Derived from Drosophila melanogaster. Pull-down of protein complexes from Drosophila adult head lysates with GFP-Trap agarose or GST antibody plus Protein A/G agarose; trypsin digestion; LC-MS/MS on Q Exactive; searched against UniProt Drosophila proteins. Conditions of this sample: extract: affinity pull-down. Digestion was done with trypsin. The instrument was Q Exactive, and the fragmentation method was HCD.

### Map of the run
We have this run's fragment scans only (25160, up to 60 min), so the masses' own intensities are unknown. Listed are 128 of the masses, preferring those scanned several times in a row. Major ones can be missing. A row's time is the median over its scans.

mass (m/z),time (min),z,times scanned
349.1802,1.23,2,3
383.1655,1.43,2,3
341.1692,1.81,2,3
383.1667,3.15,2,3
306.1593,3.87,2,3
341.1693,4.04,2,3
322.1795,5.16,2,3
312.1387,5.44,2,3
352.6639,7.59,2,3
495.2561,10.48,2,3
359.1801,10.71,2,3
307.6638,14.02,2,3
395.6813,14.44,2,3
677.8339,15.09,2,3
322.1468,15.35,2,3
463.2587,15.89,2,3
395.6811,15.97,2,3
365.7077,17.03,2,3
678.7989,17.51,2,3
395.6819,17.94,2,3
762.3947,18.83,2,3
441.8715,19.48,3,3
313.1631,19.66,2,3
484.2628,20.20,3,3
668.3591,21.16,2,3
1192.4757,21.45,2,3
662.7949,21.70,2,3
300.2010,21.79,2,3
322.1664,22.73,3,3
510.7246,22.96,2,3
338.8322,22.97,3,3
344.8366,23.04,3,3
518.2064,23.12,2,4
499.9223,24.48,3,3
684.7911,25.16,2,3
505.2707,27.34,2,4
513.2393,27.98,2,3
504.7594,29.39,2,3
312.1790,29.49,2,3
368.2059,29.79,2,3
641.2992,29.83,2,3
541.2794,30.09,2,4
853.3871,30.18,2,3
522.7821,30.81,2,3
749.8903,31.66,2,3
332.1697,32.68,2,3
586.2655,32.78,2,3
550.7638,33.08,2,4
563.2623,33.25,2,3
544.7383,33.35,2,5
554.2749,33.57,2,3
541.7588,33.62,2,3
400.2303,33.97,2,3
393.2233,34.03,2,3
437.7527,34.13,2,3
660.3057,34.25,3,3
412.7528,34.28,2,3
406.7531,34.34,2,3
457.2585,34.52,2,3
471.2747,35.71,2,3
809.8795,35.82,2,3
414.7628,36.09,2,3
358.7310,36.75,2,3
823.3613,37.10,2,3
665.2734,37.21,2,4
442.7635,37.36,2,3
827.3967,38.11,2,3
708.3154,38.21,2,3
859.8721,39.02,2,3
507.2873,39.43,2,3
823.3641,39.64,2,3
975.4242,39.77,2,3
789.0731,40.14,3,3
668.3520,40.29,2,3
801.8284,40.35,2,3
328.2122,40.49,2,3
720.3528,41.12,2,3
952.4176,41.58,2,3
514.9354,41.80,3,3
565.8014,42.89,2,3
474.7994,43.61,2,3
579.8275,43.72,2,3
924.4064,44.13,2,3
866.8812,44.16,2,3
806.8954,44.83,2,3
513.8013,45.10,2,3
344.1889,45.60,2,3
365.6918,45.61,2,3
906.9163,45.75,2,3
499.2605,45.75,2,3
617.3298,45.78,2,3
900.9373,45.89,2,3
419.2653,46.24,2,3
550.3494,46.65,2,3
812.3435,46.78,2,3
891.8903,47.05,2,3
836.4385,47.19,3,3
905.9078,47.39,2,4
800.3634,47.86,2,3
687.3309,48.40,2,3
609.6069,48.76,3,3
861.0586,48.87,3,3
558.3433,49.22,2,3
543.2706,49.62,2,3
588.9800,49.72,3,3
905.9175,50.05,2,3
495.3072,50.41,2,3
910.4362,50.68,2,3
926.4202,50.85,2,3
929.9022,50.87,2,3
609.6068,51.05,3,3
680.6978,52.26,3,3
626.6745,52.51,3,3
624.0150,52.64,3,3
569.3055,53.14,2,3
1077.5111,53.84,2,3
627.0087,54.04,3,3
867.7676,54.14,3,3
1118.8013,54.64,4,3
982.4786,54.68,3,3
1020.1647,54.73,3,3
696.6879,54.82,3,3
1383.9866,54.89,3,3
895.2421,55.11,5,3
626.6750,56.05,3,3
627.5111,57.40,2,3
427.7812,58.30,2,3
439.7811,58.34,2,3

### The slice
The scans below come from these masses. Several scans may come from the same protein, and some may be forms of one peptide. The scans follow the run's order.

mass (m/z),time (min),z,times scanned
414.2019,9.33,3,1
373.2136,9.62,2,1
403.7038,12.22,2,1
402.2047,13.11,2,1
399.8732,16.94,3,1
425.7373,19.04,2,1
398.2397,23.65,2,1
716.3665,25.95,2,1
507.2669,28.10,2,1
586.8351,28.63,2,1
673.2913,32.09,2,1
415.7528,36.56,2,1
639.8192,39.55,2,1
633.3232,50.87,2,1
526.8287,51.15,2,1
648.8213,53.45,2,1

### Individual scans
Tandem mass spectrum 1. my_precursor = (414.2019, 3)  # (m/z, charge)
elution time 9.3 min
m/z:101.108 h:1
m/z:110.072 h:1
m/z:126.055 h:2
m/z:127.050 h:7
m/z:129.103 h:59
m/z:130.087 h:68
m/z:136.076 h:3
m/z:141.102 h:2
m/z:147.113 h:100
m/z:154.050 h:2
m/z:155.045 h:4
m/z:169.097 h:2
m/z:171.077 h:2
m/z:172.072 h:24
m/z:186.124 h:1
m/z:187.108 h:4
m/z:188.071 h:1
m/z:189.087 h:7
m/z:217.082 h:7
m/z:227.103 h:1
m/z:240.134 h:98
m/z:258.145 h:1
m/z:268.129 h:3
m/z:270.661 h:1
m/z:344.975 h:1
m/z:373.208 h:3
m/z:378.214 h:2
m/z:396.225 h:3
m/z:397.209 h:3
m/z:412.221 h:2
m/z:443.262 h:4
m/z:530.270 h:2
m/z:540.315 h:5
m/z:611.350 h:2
Suggested sequence: HGAGSSSAAAAPEK, 0.60
Peak identities: 101.108 imm K, 110.072 imm H, 129.103 y1-H2O, 130.087 y1-NH3, 141.102 internal AP-CO, 147.113 y1, 169.097 internal AP, 187.108 y3^2, 227.103 internal PE, 240.134 internal AAP, 258.145 y5^2, 373.208 y3

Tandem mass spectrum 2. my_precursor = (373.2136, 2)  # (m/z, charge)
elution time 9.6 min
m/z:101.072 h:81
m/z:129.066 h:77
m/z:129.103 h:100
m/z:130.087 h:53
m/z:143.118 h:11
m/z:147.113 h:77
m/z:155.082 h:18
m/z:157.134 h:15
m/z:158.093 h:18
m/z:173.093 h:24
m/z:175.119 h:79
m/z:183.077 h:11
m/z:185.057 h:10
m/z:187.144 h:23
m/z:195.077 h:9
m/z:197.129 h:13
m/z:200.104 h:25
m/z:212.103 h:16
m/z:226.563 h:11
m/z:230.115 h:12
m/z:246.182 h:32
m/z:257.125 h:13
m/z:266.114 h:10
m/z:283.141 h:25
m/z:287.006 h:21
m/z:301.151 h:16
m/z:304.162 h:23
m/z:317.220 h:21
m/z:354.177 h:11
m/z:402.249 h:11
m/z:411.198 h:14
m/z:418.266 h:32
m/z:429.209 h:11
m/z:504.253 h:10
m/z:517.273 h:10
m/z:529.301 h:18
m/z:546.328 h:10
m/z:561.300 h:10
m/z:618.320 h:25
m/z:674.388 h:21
Suggested sequence: AGAQTAVK, 0.99
Peak identities: 101.072 a2, 129.066 b2, 129.103 y1-H2O, 130.087 y1-NH3, 147.113 y1, 155.082 internal TA-H2O, 173.093 internal TA, 200.104 b3, 212.103 internal QT-H2O, 230.115 internal QT, 246.182 y2, 257.125 internal GAQ, 283.141 internal AQT-H2O, 301.151 internal AQT, 317.220 y3, 411.198 b5-H2O, 418.266 y4, 429.209 b5, 529.301 y5-NH3, 546.328 y5, 674.388 y7

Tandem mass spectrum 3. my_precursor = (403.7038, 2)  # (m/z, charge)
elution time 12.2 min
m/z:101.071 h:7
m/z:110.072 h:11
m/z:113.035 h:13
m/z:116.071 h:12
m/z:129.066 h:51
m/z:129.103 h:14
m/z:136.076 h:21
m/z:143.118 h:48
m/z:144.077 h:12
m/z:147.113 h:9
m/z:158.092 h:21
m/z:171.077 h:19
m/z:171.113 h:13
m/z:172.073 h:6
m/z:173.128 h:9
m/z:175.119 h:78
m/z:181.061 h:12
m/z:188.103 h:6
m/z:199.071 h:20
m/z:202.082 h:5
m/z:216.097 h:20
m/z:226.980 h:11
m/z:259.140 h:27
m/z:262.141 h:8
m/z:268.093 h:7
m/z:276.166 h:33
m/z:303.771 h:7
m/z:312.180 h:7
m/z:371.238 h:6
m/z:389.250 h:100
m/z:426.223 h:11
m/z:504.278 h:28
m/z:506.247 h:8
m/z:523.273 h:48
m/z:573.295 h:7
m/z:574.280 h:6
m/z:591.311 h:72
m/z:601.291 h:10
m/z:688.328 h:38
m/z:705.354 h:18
Suggested sequence: TNSDLTR, 0.99
Peak identities: 158.092 y1-NH3, 175.119 y1, 188.103 a2, 199.071 b2-NH3, 202.082 internal NS, 216.097 b2, 259.140 y2-NH3, 276.166 y2, 371.238 y3-H2O, 389.250 y3, 504.278 y4, 573.295 y5-H2O, 574.280 y5-NH3, 591.311 y5, 688.328 y6-NH3, 705.354 y6

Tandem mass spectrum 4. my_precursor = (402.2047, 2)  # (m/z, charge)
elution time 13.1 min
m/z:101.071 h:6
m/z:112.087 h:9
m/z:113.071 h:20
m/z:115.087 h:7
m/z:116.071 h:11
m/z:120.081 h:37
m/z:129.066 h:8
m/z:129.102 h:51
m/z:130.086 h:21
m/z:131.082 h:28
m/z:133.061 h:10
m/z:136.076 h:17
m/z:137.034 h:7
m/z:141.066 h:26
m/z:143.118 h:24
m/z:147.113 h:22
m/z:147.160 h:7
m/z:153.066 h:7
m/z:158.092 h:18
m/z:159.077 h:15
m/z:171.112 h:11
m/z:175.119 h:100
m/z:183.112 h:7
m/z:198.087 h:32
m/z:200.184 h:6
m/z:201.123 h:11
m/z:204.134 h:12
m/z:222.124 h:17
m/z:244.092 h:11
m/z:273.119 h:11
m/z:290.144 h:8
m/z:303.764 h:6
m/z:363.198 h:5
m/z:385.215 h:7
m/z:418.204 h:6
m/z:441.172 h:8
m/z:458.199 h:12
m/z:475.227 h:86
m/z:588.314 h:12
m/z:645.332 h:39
Suggested sequence: GTGLGQDR, 0.99
Peak identities: 101.071 imm Q, 112.087 imm R-NH3, 131.082 a2, 141.066 b2-H2O, 143.118 internal GL-CO, 158.092 y1-NH3, 159.077 b2, 171.112 internal GL, 175.119 y1, 198.087 b3-H2O, 244.092 internal QD, 273.119 y2-NH3, 290.144 y2, 418.204 y3, 458.199 y4-NH3, 475.227 y4, 588.314 y5, 645.332 y6

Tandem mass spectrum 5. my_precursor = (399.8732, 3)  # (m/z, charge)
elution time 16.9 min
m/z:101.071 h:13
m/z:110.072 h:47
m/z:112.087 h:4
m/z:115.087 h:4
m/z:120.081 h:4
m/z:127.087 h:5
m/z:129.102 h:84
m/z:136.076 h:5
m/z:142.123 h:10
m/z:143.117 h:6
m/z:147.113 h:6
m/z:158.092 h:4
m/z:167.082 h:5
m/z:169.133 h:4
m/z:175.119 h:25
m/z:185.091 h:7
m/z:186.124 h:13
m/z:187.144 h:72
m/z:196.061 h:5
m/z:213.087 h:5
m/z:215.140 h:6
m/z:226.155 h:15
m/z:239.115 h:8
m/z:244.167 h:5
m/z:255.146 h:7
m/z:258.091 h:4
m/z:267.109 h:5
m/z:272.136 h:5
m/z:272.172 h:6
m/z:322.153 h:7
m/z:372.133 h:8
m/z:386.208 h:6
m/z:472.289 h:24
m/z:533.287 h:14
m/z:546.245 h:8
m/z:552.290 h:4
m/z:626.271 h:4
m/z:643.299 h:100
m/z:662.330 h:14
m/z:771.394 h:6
Suggested sequence: TIDPKPC[+57.0215]NPR, 0.99
Peak identities: 112.087 imm R-NH3, 158.092 y1-NH3, 175.119 y1, 185.091 internal DP-CO, 187.144 a2, 213.087 internal DP, 215.140 b2, 226.155 internal PK, 255.146 y2-NH3, 258.091 internal PC[+57.0215], 272.172 y2, 322.153 y5^2, 372.133 internal PC[+57.0215]N, 546.245 y4, 626.271 y5-NH3, 643.299 y5, 771.394 y6

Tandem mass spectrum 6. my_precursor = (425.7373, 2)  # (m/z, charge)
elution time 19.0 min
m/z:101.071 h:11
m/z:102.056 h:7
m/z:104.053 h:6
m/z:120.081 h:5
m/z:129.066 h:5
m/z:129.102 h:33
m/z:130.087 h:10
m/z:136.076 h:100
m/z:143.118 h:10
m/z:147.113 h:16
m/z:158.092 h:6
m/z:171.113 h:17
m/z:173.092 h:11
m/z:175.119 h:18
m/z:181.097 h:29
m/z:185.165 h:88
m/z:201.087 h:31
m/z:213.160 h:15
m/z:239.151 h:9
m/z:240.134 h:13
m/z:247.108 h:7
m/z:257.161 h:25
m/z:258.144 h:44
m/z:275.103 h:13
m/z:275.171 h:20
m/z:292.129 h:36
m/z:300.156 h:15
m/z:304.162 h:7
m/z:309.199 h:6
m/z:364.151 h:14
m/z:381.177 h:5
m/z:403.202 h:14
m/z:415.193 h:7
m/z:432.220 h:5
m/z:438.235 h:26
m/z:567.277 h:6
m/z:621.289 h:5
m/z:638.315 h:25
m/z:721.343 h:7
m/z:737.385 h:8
Suggested sequence: IVAEYQK, 0.99
Peak identities: 101.071 imm Q, 102.056 imm E, 129.102 y1-H2O, 130.087 y1-NH3, 136.076 imm Y, 143.118 internal VA-CO, 147.113 y1, 171.113 internal VA, 173.092 internal AE-CO, 185.165 a2, 201.087 internal AE, 213.160 b2, 257.161 y2-H2O, 258.144 y2-NH3, 275.171 y2, 292.129 internal YQ, 300.156 internal VAE, 364.151 internal AEY, 438.235 y3, 567.277 y4, 621.289 y5-NH3, 638.315 y5, 737.385 y6

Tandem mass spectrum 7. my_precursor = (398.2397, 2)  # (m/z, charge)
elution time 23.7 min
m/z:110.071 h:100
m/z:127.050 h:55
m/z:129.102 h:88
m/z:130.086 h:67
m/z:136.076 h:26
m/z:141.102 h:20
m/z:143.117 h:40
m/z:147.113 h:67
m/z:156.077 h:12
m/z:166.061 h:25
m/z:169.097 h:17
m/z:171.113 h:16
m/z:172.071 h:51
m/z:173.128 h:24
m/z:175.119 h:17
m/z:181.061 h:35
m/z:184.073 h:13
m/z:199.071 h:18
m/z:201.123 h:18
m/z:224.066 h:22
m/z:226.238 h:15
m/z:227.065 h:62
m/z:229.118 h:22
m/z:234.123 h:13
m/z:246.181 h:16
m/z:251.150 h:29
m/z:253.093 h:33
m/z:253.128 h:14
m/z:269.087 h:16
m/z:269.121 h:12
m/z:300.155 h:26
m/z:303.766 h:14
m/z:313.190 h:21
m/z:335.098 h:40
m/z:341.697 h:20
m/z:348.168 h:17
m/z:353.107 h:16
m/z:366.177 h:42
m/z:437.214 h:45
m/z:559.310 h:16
Suggested sequence: IHDIAVK, 0.98
Peak identities: 110.071 imm H, 129.102 y1-H2O, 130.086 y1-NH3, 147.113 y1, 246.181 y2, 251.150 b2, 300.155 internal DIA, 341.697 y6^2, 348.168 b3-H2O, 366.177 b3, 437.214 internal HDIA

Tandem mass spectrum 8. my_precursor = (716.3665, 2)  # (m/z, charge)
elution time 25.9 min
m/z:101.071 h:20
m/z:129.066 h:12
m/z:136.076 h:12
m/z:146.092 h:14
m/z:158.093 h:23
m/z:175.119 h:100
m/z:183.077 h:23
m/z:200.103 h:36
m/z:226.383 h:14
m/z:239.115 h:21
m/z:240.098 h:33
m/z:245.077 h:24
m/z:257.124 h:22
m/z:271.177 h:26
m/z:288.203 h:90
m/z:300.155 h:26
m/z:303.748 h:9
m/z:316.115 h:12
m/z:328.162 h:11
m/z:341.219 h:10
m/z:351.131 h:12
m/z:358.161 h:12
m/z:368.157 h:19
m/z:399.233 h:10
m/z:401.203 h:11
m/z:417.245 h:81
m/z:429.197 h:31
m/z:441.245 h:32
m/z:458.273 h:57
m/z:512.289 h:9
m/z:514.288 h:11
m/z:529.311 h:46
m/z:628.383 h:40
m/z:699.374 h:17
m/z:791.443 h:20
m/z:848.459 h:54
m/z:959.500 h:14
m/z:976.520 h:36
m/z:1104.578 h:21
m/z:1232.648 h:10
Suggested sequence: AQQQQGYVAPSVR, 0.90
Peak identities: 101.071 imm Q, 136.076 imm Y, 158.093 y1-NH3, 175.119 y1, 183.077 b2-NH3, 200.103 b2, 257.124 internal QQ, 328.162 b3, 441.245 y4-NH3, 458.273 y4, 512.289 y5-NH3, 529.311 y5, 628.383 y6, 791.443 y7, 848.459 y8, 959.500 y9-NH3, 976.520 y9, 1104.578 y10, 1232.648 y11

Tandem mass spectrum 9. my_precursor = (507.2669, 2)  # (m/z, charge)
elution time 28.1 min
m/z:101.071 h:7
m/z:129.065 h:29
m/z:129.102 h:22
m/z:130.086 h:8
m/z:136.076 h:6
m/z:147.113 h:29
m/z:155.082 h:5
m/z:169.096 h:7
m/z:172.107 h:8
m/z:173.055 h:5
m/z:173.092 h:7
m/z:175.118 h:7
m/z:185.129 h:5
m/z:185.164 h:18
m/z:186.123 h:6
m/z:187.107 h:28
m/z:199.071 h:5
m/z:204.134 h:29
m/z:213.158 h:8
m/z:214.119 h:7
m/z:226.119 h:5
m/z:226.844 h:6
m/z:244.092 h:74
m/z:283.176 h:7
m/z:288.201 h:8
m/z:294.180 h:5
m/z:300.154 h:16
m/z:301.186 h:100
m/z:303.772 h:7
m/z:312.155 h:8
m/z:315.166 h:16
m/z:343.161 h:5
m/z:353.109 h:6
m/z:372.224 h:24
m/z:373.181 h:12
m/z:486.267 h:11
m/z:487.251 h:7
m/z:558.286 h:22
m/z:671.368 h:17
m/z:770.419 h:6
Suggested sequence: AGDVLADAPGK, 0.99
Peak identities: 101.071 a2, 129.065 b2, 129.102 y1-H2O, 130.086 y1-NH3, 147.113 y1, 155.082 internal PG, 169.096 internal AP, 173.055 internal GD, 185.129 internal LA, 185.164 internal VL-CO, 186.123 y2-H2O, 187.107 y2-NH3, 204.134 y2, 213.158 internal VL, 226.119 internal APG, 244.092 b3, 283.176 y3-H2O, 300.154 internal LAD, 301.186 y3, 315.166 a4, 343.161 b4, 372.224 y4, 487.251 y5, 558.286 y6, 671.368 y7

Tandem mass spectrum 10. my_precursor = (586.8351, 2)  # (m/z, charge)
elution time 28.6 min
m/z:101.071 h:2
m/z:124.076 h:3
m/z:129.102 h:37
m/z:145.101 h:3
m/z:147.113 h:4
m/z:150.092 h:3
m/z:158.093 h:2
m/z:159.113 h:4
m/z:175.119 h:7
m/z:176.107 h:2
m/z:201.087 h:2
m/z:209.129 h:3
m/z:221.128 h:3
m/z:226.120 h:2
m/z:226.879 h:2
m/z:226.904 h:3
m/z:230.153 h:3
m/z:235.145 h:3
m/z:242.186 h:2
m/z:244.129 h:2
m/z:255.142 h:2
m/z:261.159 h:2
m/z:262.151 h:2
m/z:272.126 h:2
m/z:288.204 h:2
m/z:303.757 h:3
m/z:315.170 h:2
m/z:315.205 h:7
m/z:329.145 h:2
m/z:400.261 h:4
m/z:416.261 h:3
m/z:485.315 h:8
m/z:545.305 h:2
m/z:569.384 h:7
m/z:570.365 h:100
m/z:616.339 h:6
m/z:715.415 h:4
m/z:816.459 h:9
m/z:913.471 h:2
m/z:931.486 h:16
Suggested sequence: IKDTVAEQIR, 0.99
Peak identities: 101.071 imm Q, 158.093 y1-NH3, 175.119 y1, 242.186 b2, 288.204 y2, 416.261 y3, 545.305 y4, 616.339 y5, 715.415 y6, 816.459 y7, 913.471 y8-H2O, 931.486 y8

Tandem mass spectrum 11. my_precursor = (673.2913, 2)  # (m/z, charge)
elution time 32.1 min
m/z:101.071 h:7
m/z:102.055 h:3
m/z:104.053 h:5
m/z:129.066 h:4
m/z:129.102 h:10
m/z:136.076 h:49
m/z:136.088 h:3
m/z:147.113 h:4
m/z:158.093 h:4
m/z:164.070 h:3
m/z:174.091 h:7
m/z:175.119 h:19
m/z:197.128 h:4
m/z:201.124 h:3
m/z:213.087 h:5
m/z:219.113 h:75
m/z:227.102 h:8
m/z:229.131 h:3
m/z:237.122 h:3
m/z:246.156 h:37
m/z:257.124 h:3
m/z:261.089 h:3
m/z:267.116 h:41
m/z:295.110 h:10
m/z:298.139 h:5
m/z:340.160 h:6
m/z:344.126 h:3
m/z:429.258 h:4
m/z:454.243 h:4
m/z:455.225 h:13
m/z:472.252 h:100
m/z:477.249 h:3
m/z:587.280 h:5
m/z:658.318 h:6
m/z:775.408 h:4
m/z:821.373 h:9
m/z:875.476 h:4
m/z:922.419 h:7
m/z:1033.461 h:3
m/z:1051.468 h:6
Suggested sequence: YMETYADPEAR, 0.99
Peak identities: 102.055 imm E, 104.053 imm M, 136.076 imm Y, 158.093 y1-NH3, 175.119 y1, 213.087 internal DP, 227.102 internal PE, 229.131 y2-NH3, 246.156 y2, 261.089 internal ME, 267.116 a2, 295.110 b2, 298.139 internal PEA, 454.243 y4-H2O, 455.225 y4-NH3, 472.252 y4, 587.280 y5, 658.318 y6, 821.373 y7, 922.419 y8, 1033.461 y9-H2O, 1051.468 y9

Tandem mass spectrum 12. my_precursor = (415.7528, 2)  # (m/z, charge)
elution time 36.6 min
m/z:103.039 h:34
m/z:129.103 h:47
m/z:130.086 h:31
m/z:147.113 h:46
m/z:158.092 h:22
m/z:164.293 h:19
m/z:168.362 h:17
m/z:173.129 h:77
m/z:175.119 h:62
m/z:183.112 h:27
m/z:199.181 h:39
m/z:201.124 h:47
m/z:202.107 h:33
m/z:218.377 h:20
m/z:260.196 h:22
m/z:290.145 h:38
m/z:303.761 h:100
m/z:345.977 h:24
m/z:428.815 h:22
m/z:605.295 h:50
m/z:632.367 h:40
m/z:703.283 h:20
Suggested sequence: unassigned

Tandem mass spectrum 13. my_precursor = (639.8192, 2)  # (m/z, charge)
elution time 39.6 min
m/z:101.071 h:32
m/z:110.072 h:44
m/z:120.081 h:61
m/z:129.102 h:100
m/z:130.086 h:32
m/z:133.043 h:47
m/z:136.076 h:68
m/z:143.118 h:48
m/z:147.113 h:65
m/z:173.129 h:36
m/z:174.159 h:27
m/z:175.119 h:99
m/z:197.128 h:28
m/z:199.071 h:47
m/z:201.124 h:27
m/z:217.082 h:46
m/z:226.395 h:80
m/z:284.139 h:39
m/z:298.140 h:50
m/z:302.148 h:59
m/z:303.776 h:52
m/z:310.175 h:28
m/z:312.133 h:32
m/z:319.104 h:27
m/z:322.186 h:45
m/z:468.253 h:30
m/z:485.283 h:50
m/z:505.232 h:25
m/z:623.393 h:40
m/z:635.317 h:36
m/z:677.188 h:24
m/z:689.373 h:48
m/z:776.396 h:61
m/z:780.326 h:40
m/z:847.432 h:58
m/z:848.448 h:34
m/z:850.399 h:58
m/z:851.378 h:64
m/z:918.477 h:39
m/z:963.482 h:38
Suggested sequence: DTVLSQSPEFR, 0.95
Peak identities: 101.071 imm Q, 120.081 imm F, 175.119 y1, 199.071 b2-H2O, 217.082 b2, 298.140 b3-H2O, 322.186 y2, 635.317 y5, 850.399 y7, 963.482 y8

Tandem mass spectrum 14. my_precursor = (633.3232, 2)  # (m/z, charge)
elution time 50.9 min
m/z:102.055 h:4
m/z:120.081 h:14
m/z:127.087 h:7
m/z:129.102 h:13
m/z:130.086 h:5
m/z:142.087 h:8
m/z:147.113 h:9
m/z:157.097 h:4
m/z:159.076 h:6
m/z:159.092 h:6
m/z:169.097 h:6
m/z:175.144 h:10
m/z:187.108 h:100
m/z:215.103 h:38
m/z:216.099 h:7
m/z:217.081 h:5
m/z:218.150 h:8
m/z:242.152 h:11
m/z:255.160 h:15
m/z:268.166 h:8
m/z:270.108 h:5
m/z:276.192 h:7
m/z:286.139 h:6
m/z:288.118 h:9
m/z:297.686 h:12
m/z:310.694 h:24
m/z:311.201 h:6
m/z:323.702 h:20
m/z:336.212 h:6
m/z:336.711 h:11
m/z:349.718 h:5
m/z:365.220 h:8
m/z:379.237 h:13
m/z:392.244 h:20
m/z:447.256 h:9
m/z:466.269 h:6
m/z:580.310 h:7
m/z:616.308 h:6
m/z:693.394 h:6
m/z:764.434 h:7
Suggested sequence: DVASEALNTFAK, 0.99
Peak identities: 102.055 imm E, 120.081 imm F, 129.102 y1-H2O, 130.086 y1-NH3, 147.113 y1, 159.076 internal AS, 187.108 a2, 215.103 b2, 216.099 internal NT, 217.081 internal SE, 218.150 y2, 270.108 internal ASE-H2O, 286.139 b3, 288.118 internal ASE, 365.220 y3, 466.269 y4, 580.310 y5, 693.394 y6, 764.434 y7

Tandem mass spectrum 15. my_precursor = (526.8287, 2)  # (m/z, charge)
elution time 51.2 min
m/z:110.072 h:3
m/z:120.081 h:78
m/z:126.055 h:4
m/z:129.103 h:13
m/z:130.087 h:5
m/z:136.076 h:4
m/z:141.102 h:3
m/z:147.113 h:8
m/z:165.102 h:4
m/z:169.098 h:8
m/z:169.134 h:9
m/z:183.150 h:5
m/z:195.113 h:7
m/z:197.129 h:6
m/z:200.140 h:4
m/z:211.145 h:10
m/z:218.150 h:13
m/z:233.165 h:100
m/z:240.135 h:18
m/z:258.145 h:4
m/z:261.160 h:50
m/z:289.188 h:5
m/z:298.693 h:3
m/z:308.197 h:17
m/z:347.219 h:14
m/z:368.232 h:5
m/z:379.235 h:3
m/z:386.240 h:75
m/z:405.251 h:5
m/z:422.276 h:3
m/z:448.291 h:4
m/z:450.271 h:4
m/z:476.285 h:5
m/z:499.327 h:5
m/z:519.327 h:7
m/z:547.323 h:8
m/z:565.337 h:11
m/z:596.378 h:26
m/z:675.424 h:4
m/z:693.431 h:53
Suggested sequence: LFVPPLPAAK, 0.99
Peak identities: 120.081 imm F, 129.103 y1-H2O, 130.087 y1-NH3, 141.102 internal PA-CO, 147.113 y1, 169.098 internal PA, 169.134 internal VP-CO, 183.150 internal PL-CO, 195.113 internal PP, 197.129 internal VP, 200.140 y2-H2O, 211.145 internal PL, 218.150 y2, 233.165 a2, 240.135 internal PAA, 261.160 b2, 289.188 y3, 298.693 y6^2, 308.197 internal PPL, 347.219 y7^2, 368.232 y4-H2O, 379.235 internal PLPA, 386.240 y4, 405.251 internal PPLP, 450.271 internal PLPAA, 476.285 internal PPLPA, 499.327 y5, 547.323 internal PPLPAA, 596.378 y6, 693.431 y7

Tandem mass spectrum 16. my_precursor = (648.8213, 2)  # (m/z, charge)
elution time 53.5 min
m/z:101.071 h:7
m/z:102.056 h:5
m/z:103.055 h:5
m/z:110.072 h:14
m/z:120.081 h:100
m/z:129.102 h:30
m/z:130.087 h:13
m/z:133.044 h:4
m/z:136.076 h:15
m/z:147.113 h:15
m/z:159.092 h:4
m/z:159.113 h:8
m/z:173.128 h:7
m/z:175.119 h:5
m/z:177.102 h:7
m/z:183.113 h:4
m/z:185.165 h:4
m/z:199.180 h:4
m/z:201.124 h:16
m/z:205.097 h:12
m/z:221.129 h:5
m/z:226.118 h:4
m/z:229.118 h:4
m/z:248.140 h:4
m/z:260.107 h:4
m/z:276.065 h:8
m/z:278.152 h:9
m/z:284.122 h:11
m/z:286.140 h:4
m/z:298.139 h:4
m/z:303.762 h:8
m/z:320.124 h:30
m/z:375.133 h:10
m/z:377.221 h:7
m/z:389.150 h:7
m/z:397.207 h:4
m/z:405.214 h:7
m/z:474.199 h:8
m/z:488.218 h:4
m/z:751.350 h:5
Suggested sequence: FGDIIDC[+57.0215]VVMK, 0.99
Peak identities: 120.081 imm F, 129.102 y1-H2O, 130.087 y1-NH3, 133.044 imm C(cam), 147.113 y1, 177.102 a2, 201.124 internal DI-CO, 205.097 b2, 229.118 internal DI, 260.107 internal C[+57.0215]V, 276.065 internal DC[+57.0215], 278.152 y2, 286.140 internal GDI, 320.124 b3, 375.133 internal DC[+57.0215]V, 377.221 y3, 389.150 internal IDC[+57.0215], 474.199 internal DC[+57.0215]VV, 488.218 internal IDC[+57.0215]V, 751.350 y6

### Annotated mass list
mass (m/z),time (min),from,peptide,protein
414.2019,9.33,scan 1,HGAGSSSAAAAPEK (uncertain),"BcDNA.GH02439 (Q9Y164), if the peptide is right"
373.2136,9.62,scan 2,AGAQTAVK,ND-75
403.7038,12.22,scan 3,TNSDLTR,ND-75
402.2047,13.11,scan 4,GTGLGQDR,Acc
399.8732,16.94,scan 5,TIDPKPC[+57.0215]NPR,Hrb27C
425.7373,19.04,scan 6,IVAEYQK,BcDNA.GH02439 (Q9Y164)
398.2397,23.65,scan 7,IHDIAVK,FI24493p1 (T1W043)
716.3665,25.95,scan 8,AQQQQGYVAPSVR,Cpr66D
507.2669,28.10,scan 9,AGDVLADAPGK,BcDNA.GH02439 (Q9Y164)
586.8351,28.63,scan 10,IKDTVAEQIR,Cpr66D
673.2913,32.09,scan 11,YMETYADPEAR,Acc
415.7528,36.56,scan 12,unlabelled,-
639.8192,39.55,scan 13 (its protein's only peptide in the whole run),DTVLSQSPEFR,Ttc7 (rests on one peptide)
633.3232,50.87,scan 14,DVASEALNTFAK,FI24493p1 (T1W043)
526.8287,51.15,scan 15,LFVPPLPAAK,FI24493p1 (T1W043)
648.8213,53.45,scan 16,FGDIIDC[+57.0215]VVMK,Hrb27C

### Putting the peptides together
- Scans 2 and 3: 2 peptides of NADH-ubiquinone oxidoreductase 75 kDa subunit, mitochondrial (ND-75, Q94511). These scans cover residues 114-120 and 538-545 of its 731 residues.
- Scans 4 and 11: 2 peptides of Acetyl-CoA carboxylase, isoform A (Acc, A1Z784). These scans cover residues 229-236 and 2235-2245 of its 2482 residues.
- Scans 5 and 16: 2 peptides of Heterogeneous nuclear ribonucleoprotein 27C (Hrb27C, P48809). These scans cover residues 30-40 and 76-85 of its 421 residues.
- Scans 6 and 9: 2 peptides of BcDNA.GH02439 (BcDNA.GH02439, Q9Y164). These scans cover residues 211-217 and 284-294 of its 368 residues. Scan 1 may belong here too.
- Scans 7, 14 and 15: 3 peptides of FI24493p1 (CG5653-RA, T1W043). These scans cover residues 114-120, 155-166 and 277-286 of its 480 residues.
- Scans 8 and 10: 2 peptides of Cuticular protein 66D (Cpr66D, Q9VSN3). These scans cover residues 72-94 of its 270 residues.